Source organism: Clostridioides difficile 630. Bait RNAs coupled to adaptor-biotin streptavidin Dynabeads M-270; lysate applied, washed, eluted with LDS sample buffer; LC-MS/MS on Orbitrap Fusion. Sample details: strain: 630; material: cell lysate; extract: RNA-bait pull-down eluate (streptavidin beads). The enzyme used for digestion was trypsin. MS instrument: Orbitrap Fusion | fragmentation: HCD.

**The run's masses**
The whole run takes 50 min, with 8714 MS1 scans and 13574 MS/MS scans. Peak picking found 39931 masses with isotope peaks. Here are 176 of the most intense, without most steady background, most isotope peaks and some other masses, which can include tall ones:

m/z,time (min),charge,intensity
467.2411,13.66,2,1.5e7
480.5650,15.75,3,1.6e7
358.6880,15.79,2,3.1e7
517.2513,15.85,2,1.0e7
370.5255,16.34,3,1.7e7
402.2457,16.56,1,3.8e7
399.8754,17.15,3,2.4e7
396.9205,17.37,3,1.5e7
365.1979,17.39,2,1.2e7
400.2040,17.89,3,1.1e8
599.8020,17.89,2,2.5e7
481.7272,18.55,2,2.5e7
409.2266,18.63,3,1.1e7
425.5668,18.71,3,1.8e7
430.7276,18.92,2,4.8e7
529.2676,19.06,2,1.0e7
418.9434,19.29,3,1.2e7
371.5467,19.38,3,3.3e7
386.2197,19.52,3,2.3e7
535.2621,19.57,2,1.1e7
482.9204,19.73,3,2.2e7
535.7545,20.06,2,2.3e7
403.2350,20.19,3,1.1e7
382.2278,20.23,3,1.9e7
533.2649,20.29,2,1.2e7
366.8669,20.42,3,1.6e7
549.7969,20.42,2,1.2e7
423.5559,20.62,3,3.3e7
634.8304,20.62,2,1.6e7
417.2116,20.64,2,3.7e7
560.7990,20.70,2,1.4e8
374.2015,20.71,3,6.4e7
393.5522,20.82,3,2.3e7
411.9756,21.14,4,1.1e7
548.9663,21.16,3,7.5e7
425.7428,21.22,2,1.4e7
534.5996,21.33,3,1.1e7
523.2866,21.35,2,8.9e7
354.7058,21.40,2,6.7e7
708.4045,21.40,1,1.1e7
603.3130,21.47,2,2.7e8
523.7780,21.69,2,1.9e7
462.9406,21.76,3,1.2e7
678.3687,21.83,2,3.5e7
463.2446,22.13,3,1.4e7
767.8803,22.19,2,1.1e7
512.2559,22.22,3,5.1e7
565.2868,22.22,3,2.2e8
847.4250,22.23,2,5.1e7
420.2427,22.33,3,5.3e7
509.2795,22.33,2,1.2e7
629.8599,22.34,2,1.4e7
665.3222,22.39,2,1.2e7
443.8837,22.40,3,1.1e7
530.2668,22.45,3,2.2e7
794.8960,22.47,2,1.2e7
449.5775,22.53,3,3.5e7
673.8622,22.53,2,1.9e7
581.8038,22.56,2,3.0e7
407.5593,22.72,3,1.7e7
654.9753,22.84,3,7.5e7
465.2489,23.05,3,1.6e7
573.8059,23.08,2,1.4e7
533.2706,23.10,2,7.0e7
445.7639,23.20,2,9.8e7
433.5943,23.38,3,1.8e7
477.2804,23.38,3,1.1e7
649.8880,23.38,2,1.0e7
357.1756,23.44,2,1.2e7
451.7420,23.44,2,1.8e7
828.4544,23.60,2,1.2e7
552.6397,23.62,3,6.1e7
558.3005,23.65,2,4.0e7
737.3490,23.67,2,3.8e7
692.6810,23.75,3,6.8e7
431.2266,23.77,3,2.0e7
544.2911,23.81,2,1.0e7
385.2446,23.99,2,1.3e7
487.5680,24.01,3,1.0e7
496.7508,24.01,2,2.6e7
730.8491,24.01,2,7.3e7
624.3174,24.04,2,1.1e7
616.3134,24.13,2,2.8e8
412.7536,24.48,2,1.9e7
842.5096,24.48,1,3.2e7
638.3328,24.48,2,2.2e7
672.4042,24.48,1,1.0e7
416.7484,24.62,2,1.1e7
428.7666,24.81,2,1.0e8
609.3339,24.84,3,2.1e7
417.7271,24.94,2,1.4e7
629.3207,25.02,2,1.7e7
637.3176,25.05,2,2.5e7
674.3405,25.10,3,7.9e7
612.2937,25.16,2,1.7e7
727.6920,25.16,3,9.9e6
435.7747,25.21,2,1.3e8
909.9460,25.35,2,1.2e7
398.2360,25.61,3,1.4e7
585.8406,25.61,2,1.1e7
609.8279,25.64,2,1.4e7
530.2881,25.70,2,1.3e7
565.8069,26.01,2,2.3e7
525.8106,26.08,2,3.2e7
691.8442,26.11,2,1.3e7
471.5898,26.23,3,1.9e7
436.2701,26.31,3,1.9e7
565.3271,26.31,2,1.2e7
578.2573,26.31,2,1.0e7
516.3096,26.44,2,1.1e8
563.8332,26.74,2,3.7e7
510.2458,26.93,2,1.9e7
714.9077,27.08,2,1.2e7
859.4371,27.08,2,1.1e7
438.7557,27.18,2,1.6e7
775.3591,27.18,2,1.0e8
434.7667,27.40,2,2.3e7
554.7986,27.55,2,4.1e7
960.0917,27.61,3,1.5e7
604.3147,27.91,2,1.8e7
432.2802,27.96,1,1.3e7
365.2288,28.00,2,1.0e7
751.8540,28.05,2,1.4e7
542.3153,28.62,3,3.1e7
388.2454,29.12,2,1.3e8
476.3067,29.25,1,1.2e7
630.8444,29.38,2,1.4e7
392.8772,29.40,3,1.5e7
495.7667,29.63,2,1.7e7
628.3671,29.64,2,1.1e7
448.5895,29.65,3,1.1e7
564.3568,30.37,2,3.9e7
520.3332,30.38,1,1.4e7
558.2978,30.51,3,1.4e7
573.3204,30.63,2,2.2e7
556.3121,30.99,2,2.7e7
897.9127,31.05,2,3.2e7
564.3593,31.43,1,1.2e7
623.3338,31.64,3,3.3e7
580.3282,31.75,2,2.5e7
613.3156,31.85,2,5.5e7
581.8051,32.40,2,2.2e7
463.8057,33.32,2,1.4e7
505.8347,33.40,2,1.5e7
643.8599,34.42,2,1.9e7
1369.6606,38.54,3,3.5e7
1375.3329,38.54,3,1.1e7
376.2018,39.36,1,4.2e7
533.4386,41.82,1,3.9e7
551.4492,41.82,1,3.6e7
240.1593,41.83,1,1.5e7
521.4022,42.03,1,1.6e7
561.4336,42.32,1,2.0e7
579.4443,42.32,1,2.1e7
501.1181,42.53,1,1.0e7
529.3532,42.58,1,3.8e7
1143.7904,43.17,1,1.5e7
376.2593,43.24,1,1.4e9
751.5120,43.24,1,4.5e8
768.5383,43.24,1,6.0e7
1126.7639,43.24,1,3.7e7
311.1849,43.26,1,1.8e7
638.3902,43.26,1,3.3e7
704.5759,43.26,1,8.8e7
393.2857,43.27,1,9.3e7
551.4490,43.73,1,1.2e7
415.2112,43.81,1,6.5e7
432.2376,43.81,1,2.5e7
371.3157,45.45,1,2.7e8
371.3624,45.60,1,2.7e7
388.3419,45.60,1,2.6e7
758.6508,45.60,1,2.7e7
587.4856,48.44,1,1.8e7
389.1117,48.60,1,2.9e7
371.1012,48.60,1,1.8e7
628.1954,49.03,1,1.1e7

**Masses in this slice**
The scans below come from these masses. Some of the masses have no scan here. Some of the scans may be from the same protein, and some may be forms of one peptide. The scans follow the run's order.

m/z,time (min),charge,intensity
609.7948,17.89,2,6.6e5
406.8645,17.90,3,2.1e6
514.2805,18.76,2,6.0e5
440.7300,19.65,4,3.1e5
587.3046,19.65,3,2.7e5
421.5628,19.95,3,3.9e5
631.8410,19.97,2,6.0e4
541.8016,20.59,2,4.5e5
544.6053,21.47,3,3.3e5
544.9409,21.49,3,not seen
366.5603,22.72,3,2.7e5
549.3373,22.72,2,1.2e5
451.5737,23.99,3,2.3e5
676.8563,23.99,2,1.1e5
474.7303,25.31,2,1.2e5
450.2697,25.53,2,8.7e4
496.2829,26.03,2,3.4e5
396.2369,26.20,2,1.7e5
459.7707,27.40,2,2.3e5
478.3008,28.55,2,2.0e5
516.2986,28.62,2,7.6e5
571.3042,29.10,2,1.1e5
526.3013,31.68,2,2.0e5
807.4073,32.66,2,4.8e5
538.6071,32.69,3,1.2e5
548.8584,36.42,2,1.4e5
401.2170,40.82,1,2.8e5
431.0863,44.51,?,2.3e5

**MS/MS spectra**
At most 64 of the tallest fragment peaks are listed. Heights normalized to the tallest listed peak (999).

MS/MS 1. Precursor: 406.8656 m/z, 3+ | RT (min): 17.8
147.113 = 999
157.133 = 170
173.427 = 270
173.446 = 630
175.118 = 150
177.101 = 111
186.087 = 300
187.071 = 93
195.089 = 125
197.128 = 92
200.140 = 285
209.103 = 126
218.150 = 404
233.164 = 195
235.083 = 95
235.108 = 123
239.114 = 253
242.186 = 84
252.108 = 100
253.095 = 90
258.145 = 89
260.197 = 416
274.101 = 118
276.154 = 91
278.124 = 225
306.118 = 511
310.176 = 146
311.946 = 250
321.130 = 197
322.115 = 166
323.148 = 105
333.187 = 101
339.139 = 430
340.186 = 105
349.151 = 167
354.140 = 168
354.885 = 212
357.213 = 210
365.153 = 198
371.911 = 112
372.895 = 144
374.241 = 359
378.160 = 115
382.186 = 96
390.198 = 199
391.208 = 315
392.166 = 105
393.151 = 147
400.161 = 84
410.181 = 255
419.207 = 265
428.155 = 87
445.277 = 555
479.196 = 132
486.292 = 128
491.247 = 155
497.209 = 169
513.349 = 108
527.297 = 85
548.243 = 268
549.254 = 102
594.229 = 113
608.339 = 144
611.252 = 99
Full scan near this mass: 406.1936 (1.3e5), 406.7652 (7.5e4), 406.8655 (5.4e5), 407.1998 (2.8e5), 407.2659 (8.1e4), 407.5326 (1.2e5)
Match: SNHASNYANLK - 99%
Protein: Radical SAM superfamily lipoprotein (CD630_22270, Q186B3)
Identified fragments:
  147.113 y1+
  242.186 y2-H2O+
  260.197 y2+
  321.130 b3-H2O+
  322.115 b3-NH3+
  323.148 int NHA
  339.139 b3+
  349.151 int NYA
  357.213 y3-NH3+
  374.241 y3+
  382.186 a4+
  392.166 b4-H2O+
  393.151 b4-NH3+
  410.181 b4+
  445.277 y4+
  479.196 b5-H2O+
  497.209 b5+
  594.229 b6-NH3+
  608.339 y5+
  611.252 b6+

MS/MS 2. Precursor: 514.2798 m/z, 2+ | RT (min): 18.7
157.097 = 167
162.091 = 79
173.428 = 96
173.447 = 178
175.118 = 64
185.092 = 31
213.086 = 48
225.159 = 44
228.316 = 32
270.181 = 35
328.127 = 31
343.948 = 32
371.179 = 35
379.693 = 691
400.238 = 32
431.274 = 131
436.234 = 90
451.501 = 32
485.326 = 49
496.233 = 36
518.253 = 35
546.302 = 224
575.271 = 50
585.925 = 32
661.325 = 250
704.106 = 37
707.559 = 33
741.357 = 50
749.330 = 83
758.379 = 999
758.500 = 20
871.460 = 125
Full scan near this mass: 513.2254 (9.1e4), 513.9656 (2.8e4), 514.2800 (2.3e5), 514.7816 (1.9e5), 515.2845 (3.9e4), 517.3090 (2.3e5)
Match: GVLPDDKQR - 99%
Protein: Radical SAM superfamily lipoprotein (CD630_22270, Q186B3)
Identified fragments:
  157.097 b2+
  175.118 y1+
  185.092 int PD-CO
  213.086 int PD
  270.181 b3+
  371.179 y6-NH3++
  379.693 y6++
  431.274 y3+
  436.234 y7++
  546.302 y4+
  661.325 y5+
  741.357 y6-NH3+
  758.379 y6+
  871.460 y7+

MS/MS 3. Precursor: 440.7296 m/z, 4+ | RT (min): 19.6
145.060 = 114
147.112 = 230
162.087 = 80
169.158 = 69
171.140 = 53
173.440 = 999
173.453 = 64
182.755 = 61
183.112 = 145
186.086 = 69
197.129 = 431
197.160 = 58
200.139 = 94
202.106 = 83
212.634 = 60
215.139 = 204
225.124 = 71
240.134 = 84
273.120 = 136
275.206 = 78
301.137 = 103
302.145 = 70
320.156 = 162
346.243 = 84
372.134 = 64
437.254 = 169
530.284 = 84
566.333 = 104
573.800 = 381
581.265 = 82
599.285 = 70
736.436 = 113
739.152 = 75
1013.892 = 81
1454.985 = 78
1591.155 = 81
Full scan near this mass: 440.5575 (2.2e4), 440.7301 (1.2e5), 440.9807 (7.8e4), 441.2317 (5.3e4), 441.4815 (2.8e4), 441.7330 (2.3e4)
Match: ELSGQVSGEHGIGYAKK - 99%
Protein: FAD-linked oxidase (CD630_11730, Q18B31)
Identified fragments:
  147.112 y1+
  215.139 a2+
  225.124 b2-H2O+
  273.120 int SGQ
  275.206 y2+
  346.243 y3+
  437.254 y8++
  530.284 y10++
  566.333 y5+
  573.800 y11++
  736.436 y7+

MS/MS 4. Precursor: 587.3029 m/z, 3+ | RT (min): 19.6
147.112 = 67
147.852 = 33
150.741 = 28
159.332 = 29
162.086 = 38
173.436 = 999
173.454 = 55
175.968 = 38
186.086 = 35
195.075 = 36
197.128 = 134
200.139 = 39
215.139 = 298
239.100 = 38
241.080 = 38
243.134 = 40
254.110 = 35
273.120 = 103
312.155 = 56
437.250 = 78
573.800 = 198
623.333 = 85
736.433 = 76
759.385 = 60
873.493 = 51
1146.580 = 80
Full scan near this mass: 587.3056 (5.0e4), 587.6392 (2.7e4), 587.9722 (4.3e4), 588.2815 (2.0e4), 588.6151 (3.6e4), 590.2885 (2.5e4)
The same neutral mass as scan 3, in a different charge state and at about the same time. Recurring here: that scan's y1+, y7+, y8++ and y11++.
Match: ELSGQVSGEHGIGYAKK - 90%
Protein: FAD-linked oxidase (CD630_11730, Q18B31)
Identified fragments:
  147.112 y1+
  215.139 a2+
  243.134 b2+
  273.120 int SGQ
  312.155 b3-H2O+
  437.250 y8++
  573.800 y11++
  623.333 y12++
  736.433 y7+
  759.385 y15++
  873.493 y8+
  1146.580 y11+

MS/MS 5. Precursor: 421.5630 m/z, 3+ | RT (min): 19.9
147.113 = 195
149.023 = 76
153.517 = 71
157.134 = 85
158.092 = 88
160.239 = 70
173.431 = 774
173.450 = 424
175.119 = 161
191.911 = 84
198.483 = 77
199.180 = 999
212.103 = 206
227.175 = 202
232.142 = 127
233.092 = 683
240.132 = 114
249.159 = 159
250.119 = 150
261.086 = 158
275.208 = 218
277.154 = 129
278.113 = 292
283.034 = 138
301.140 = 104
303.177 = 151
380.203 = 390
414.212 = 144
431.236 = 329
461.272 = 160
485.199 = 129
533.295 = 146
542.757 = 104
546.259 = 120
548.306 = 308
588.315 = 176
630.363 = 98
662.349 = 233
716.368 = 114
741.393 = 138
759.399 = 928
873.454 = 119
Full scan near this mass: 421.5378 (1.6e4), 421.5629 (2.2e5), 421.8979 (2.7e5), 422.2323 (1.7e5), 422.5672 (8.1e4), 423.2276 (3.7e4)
Match: LIYNPNSGEKK - 99%
Protein: Lipid kinase (CD630_20600, Q188C7)
Identified fragments:
  147.113 y1+
  199.180 a2+
  212.103 int NP
  227.175 b2+
  249.159 int IY-CO
  250.119 int YN-CO
  275.208 y2+
  277.154 int IY
  278.113 int YN
  380.203 y7++
  461.272 y4+
  485.199 int PNSGE
  548.306 y5+
  662.349 y6+
  741.393 y7-H2O+
  759.399 y7+

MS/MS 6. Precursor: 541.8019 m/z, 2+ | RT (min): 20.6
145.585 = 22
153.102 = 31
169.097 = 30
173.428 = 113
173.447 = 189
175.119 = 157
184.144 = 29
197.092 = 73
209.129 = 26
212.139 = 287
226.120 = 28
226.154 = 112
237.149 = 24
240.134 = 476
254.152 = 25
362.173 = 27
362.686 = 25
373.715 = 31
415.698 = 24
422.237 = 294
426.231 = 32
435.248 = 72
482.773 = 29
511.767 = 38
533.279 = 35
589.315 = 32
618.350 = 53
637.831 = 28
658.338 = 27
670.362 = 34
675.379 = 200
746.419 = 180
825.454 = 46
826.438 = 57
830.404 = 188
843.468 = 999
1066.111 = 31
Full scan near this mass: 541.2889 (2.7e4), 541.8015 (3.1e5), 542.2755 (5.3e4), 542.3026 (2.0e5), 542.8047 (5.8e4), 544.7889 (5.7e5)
Match: unknown

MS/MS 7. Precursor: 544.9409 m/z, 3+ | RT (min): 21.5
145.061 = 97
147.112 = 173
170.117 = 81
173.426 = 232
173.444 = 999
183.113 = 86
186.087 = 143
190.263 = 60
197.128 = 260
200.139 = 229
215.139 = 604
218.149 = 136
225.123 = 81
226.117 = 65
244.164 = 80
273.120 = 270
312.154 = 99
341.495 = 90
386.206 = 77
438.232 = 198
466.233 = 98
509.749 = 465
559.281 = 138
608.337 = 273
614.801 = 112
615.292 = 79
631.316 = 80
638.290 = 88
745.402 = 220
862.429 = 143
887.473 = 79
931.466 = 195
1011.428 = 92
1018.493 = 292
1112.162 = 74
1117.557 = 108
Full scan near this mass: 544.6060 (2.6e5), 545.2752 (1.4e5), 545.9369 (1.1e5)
Match: ELSGQVSGEHGIGYAK as its M+1 isotope - 99%
Protein: FAD-linked oxidase (CD630_11730, Q18B31)
Identified fragments:
  145.061 int SG
  147.112 y1+
  186.087 int GQ
  200.139 y2-H2O+
  215.139 a2+
  218.149 y2+
  225.123 b2-H2O+
  273.120 int SGQ
  312.154 b3-H2O+
  438.232 y4+
  466.233 y9++
  509.749 y10++
  559.281 y11++
  608.337 y6+
  614.801 y12-NH3++
  745.402 y7+
  931.466 y9+
  1018.493 y10+
  1117.557 y11+

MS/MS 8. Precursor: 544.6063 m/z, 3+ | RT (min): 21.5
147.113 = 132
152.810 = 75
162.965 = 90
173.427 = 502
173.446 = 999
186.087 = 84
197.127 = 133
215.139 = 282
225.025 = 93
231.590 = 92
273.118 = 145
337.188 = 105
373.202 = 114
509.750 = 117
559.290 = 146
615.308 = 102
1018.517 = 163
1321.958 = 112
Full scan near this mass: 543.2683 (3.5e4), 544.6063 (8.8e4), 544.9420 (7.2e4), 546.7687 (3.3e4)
Relative to scan 4, the neutral mass is about 128.09 Da lighter. The peaks in common include that scan's y1+. Moved by the same mass, divided by the ion's charge: that scan's y8++ to 373.202 (y7++ here), y11++ to 509.750 (y10++ here), y12++ to 559.290 (y11++ here).
Match: ELSGQVSGEHGIGYAK - 90%
Protein: FAD-linked oxidase (CD630_11730, Q18B31)
Identified fragments:
  147.113 y1+
  215.139 a2+
  273.118 int SGQ
  373.202 y7++
  509.750 y10++
  559.290 y11++

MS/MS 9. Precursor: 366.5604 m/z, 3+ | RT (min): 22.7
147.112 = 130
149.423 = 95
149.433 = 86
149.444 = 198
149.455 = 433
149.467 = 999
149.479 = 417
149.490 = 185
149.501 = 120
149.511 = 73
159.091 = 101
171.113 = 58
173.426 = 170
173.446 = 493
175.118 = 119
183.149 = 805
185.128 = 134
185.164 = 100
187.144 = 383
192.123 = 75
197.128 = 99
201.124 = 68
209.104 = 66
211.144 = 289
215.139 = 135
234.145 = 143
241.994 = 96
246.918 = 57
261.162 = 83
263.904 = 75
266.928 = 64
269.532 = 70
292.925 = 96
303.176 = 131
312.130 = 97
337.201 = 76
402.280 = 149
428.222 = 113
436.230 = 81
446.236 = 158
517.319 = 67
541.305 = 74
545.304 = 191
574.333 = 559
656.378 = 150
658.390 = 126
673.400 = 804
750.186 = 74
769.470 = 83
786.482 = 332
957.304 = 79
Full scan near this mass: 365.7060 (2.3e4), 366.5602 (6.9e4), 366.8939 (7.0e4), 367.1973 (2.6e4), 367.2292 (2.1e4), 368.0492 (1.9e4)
Match: ITPLVGDRVK - 99%
Protein: Small ribosomal subunit biogenesis GTPase RsgA (cpgA, A0A069AJS8)
Identified fragments:
  147.112 y1+
  187.144 a2+
  197.128 b2-H2O+
  215.139 b2+
  337.201 y6++
  402.280 y3+
  428.222 int VGDR
  517.319 y4+
  574.333 y5+
  656.378 y6-NH3+
  673.400 y6+
  769.470 y7-NH3+
  786.482 y7+

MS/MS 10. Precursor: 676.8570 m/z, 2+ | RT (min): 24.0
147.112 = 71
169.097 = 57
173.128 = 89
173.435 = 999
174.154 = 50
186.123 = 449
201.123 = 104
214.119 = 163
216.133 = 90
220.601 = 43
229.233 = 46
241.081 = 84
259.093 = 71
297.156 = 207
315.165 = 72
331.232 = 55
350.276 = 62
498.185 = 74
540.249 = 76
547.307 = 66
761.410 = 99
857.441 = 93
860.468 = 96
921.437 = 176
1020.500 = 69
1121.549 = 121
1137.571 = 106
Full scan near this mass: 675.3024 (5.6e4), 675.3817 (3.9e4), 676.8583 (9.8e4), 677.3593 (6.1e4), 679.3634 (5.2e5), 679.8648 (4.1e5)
Match: SKNYVDVSEIAK - 99%
Protein: Rna-binding protein (CD630_13110, W8W0T8)
Identified fragments:
  147.112 y1+
  201.123 y2-NH3+
  216.133 b2+
  331.232 y3+
  547.307 y5+
  860.468 y8+
  1137.571 y10+

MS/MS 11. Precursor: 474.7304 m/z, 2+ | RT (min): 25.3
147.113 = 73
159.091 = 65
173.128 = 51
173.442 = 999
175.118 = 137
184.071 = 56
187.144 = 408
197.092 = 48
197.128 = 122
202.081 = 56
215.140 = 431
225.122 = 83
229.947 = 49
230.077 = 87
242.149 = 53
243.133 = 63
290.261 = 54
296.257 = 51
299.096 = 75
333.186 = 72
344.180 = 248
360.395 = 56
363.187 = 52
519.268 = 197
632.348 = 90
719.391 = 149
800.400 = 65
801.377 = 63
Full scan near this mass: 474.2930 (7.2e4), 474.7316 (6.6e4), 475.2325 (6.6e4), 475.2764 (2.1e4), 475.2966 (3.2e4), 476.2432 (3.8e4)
Match: NDSIWSAR - 99%
Protein: FAD-linked oxidase (CD630_11730, Q18B31)
Identified fragments:
  159.091 Imm-W
  175.118 y1+
  202.081 a2+
  230.077 b2+
  299.096 b3-H2O+
  333.186 y3+
  519.268 y4+
  632.348 y5+
  719.391 y6+

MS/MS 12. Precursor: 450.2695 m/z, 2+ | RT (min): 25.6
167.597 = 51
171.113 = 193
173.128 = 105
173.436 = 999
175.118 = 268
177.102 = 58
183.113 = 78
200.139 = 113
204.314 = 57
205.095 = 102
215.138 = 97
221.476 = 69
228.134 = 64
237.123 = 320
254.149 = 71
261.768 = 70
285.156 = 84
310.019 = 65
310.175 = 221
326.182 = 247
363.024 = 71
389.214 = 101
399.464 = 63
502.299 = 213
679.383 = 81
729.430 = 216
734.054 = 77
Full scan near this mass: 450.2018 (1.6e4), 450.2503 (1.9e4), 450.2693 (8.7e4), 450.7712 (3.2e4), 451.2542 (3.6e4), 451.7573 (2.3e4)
Match: AVNIIVDR - 85%
Protein: N-acetylmuramic acid 6-phosphate etherase (murQ, Q184N3)
Identified fragments:
  171.113 b2+
  175.118 y1+
  285.156 b3+
  389.214 y3+
  502.299 y4+
  729.430 y6+

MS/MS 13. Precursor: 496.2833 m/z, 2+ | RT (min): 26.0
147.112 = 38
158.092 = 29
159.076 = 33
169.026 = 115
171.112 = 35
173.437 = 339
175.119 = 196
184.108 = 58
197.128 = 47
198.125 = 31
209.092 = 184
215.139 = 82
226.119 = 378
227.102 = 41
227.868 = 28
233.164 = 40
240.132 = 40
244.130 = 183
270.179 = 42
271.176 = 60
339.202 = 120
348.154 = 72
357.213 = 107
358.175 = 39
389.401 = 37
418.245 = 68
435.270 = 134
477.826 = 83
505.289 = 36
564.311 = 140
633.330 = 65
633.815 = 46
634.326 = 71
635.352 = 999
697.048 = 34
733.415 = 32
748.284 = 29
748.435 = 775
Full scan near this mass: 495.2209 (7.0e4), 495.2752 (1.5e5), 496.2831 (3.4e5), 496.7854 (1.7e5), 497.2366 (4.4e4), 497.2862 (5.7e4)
Match: DKIAEFIR - 99%
Protein: FAD-linked oxidase (CD630_11730, Q18B31)
Identified fragments:
  158.092 y1-NH3+
  175.119 y1+
  226.119 b2-H2O+
  227.102 b2-NH3+
  244.130 b2+
  271.176 y2-NH3+
  339.202 b3-H2O+
  348.154 int AEF
  357.213 b3+
  418.245 y3-NH3+
  435.270 y3+
  564.311 y4+
  635.352 y5+
  748.435 y6+

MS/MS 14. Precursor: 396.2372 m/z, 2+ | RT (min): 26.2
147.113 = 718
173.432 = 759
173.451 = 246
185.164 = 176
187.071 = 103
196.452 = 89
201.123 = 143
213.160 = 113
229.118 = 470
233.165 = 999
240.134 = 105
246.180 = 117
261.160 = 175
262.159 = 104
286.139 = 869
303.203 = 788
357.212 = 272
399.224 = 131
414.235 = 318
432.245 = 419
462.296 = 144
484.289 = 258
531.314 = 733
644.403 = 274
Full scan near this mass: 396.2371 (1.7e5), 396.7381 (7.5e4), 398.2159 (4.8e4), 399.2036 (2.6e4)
Match: FLVEGVK - 99%
Protein: Rna-binding protein (CD630_13110, W8W0T8)
Identified fragments:
  147.113 y1+
  185.164 int LV-CO
  187.071 int EG
  201.123 int VE-CO
  213.160 int LV
  229.118 int VE
  233.165 a2+
  246.180 y2+
  261.160 b2+
  286.139 int VEG
  303.203 y3+
  399.224 int LVEG
  414.235 y4-H2O+
  432.245 y4+
  531.314 y5+
  644.403 y6+

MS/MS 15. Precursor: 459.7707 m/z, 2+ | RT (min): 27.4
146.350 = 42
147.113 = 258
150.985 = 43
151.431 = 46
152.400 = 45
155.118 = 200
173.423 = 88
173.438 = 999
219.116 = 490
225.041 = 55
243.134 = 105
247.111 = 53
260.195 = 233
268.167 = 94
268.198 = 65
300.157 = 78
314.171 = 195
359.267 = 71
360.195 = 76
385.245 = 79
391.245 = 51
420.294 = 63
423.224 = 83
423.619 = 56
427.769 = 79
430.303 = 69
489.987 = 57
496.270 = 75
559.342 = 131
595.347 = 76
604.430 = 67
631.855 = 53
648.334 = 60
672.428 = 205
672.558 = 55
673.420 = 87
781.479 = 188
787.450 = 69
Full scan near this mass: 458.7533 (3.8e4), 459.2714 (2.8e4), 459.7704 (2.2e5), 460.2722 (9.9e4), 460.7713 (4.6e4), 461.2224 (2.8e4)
Match: M[Oxidation]VLEAVLK - 99%
Protein: Rna-binding protein (CD630_13110, W8W0T8)
Identified fragments:
  147.113 y1+
  219.116 a2+
  247.111 b2+
  260.195 y2+
  300.157 int EAV
  314.171 int LEA
  359.267 y3+
  360.195 b3+
  427.769 precursor-CH4SO++
  430.303 y4+
  559.342 y5+
  595.347 b6-CH4SO+
  672.428 y6+

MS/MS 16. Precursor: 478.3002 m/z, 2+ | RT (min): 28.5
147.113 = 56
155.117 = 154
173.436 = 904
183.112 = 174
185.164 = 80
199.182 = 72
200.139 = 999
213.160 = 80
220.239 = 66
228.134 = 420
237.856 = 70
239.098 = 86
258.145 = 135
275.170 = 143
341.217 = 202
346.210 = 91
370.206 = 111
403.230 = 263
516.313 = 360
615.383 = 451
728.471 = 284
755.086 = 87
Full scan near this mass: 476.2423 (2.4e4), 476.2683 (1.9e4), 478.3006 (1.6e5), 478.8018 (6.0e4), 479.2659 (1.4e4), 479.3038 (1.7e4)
Match: NLLVLGAQK - 99%
Protein: Rna-binding protein (CD630_13110, W8W0T8)
Identified fragments:
  147.113 y1+
  185.164 int LV-CO
  200.139 a2+
  213.160 int LV
  228.134 b2+
  258.145 y2-NH3+
  275.170 y2+
  341.217 b3+
  346.210 y3+
  370.206 int LGAQ
  403.230 y4+
  516.313 y5+
  615.383 y6+
  728.471 y7+

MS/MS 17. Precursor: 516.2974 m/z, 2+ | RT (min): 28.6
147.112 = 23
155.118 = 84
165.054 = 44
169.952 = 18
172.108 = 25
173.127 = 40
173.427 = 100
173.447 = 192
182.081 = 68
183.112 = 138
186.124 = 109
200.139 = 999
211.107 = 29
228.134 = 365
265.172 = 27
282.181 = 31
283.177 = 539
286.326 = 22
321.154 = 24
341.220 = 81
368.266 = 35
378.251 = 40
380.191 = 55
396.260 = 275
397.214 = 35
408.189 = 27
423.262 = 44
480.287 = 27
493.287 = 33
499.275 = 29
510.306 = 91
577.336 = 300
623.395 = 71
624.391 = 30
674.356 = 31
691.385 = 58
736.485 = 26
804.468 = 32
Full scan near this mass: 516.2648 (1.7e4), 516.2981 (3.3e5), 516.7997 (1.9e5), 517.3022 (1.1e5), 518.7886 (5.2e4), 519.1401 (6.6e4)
Match: NILNPGKIY - 99%
Protein: FAD-linked oxidase (CD630_11730, Q18B31)
Identified fragments:
  182.081 y1+
  186.124 int GK
  200.139 a2+
  211.107 b2-NH3+
  228.134 b2+
  283.177 int PGK
  341.220 b3+
  396.260 int PGKI
  423.262 y3+
  480.287 y4+
  577.336 y5+
  674.356 y6-NH3+
  691.385 y6+
  804.468 y7+

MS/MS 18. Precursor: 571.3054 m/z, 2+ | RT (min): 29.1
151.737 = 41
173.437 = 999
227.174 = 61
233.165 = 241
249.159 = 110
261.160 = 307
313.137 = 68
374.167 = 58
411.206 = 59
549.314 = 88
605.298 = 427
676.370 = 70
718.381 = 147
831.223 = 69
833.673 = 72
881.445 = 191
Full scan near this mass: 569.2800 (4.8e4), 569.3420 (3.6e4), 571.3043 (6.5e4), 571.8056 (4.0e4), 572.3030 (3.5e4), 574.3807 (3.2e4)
Match: LFYIGAGTSGR - 90%
Protein: N-acetylmuramic acid 6-phosphate etherase (murQ, Q184N3)
Identified fragments:
  233.165 a2+
  261.160 b2+
  605.298 y7+
  718.381 y8+
  881.445 y9+

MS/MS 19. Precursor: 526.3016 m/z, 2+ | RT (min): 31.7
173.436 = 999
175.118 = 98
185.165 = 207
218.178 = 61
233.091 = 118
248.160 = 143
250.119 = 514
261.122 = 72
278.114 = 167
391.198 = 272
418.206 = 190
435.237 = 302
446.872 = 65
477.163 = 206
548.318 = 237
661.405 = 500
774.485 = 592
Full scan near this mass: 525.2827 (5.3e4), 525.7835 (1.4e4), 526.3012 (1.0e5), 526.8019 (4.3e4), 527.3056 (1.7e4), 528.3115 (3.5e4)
Match: NYLLIPYR - 99%
Protein: Lipid kinase (CD630_20600, Q188C7)
Identified fragments:
  175.118 y1+
  250.119 a2+
  261.122 int PY
  278.114 b2+
  391.198 b3+
  418.206 y3-NH3+
  435.237 y3+
  548.318 y4+
  661.405 y5+
  774.485 y6+

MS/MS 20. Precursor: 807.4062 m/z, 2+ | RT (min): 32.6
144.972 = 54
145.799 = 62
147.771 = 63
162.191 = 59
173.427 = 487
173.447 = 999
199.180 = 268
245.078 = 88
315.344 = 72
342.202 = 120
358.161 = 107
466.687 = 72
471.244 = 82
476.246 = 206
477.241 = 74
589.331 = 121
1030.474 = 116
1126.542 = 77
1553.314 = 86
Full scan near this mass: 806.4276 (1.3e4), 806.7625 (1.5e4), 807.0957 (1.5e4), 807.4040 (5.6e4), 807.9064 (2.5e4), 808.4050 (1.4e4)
Match: LIDEIDYYLSNQK - 90%
Protein: Radical SAM superfamily lipoprotein (CD630_22270, Q186B3)
Identified fragments:
  199.180 a2+
  342.202 b3+
  358.161 int IDE
  471.244 b4+
  476.246 y4+
  589.331 y5+
  1030.474 y8+
  1126.542 y9-NH3+

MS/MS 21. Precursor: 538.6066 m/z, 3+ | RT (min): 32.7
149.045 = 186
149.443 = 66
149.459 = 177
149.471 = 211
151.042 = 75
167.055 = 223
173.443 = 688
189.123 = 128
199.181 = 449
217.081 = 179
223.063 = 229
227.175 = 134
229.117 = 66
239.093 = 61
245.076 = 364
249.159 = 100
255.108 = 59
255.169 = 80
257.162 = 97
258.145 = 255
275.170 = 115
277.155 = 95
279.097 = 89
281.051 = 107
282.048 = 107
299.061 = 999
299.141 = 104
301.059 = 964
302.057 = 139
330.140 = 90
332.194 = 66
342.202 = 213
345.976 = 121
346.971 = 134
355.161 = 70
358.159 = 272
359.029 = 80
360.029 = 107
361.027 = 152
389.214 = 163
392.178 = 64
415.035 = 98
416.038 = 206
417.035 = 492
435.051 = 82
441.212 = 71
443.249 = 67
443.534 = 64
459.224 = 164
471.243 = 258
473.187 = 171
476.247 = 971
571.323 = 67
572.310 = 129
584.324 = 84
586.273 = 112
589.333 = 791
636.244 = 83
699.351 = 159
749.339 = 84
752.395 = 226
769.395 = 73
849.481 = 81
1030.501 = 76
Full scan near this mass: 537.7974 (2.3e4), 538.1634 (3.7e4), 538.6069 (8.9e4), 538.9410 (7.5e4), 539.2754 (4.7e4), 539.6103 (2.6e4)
The same neutral mass as scan 20, in a different charge state and at about the same time. Shared peaks include scan 20's b3+, b4+, y4+ and y5+.
Match: LIDEIDYYLSNQK - 99%
Protein: Radical SAM superfamily lipoprotein (CD630_22270, Q186B3)
Identified fragments:
  199.181 a2+
  227.175 b2+
  257.162 y2-H2O+
  258.145 y2-NH3+
  275.170 y2+
  330.140 int SNQ
  342.202 b3+
  358.159 int IDE
  389.214 y3+
  443.249 a4+
  459.224 y4-NH3+
  471.243 b4+
  473.187 int DEID
  476.247 y4+
  571.323 y5-H2O+
  572.310 y5-NH3+
  584.324 b5+
  589.333 y5+
  699.351 b6+
  752.395 y6+
  1030.501 y8+

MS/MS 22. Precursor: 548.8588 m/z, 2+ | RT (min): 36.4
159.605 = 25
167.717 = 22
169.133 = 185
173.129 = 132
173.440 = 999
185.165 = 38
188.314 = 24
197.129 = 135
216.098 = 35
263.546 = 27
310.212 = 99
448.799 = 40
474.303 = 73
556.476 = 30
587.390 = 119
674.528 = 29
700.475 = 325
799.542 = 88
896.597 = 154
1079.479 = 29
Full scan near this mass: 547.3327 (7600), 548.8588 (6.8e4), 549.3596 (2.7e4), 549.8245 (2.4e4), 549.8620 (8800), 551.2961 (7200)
Match: SIPVLISVLR - 99%
Protein: Lipid kinase (CD630_20600, Q188C7)
Identified fragments:
  173.129 a2+
  310.212 int IPV
  448.799 y8++
  474.303 y4+
  587.390 y5+
  700.475 y6+
  799.542 y7+
  896.597 y8+

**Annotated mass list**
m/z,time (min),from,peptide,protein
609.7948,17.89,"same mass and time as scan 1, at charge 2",SNHASNYANLK,Radical SAM superfamily lipoprotein (Q186B3)
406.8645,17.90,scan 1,SNHASNYANLK,Radical SAM superfamily lipoprotein (Q186B3)
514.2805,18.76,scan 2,GVLPDDKQR,Radical SAM superfamily lipoprotein (Q186B3)
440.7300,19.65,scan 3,ELSGQVSGEHGIGYAKK,FAD-linked oxidase (Q18B31)
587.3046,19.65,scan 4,ELSGQVSGEHGIGYAKK,FAD-linked oxidase (Q18B31)
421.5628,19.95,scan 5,LIYNPNSGEKK,Lipid kinase (Q188C7)
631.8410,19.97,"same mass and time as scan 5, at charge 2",LIYNPNSGEKK,Lipid kinase (Q188C7)
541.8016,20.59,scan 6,not assigned,-
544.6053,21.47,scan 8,ELSGQVSGEHGIGYAK,FAD-linked oxidase (Q18B31)
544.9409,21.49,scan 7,ELSGQVSGEHGIGYAK as its M+1 isotope,FAD-linked oxidase (Q18B31)
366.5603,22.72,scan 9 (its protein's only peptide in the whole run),ITPLVGDRVK,cpgA (rests on one peptide)
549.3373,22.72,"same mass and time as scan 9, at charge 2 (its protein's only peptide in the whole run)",ITPLVGDRVK,cpgA (rests on one peptide)
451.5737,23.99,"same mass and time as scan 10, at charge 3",SKNYVDVSEIAK,Rna-binding protein (W8W0T8)
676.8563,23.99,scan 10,SKNYVDVSEIAK,Rna-binding protein (W8W0T8)
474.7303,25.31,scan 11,NDSIWSAR,FAD-linked oxidase (Q18B31)
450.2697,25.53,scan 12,AVNIIVDR,murQ
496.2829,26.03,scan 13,DKIAEFIR,FAD-linked oxidase (Q18B31)
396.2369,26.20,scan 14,FLVEGVK,Rna-binding protein (W8W0T8)
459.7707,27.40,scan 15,M[Oxidation]VLEAVLK,Rna-binding protein (W8W0T8)
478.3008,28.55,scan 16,NLLVLGAQK,Rna-binding protein (W8W0T8)
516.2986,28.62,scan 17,NILNPGKIY,FAD-linked oxidase (Q18B31)
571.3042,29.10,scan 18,LFYIGAGTSGR,murQ
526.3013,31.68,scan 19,NYLLIPYR,Lipid kinase (Q188C7)
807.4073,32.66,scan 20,LIDEIDYYLSNQK,Radical SAM superfamily lipoprotein (Q186B3)
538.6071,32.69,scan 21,LIDEIDYYLSNQK,Radical SAM superfamily lipoprotein (Q186B3)
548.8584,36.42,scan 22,SIPVLISVLR,Lipid kinase (Q188C7)
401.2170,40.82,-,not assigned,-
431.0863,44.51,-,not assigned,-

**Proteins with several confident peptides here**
- Scans 1, 2, 20 and 21: 3 peptides of Radical SAM superfamily lipoprotein (CD630_22270, Q186B3). These scans cover residues 244-276 of its 285 residues.
- Scans 3, 4, 7, 8, 11, 13 and 17: 5 peptides of FAD-linked oxidase (CD630_11730, Q18B31). These scans cover residues 320-327, 351-358, 413-429 and 455-463 of its 463 residues.
- Scans 5, 19 and 22: 3 peptides of Lipid kinase (CD630_20600, Q188C7). These scans cover residues 6-16, 32-39 and 229-238 of its 299 residues.
- Scans 10, 14, 15 and 16: 4 peptides of Rna-binding protein (CD630_13110, W8W0T8). These scans cover residues 62-68, 185-193, 268-279 and 304-311 of its 313 residues.
- Scans 12 and 18: 2 peptides of N-acetylmuramic acid 6-phosphate etherase (murQ, Q184N3). These scans cover residues 54-61 and 68-78 of its 304 residues.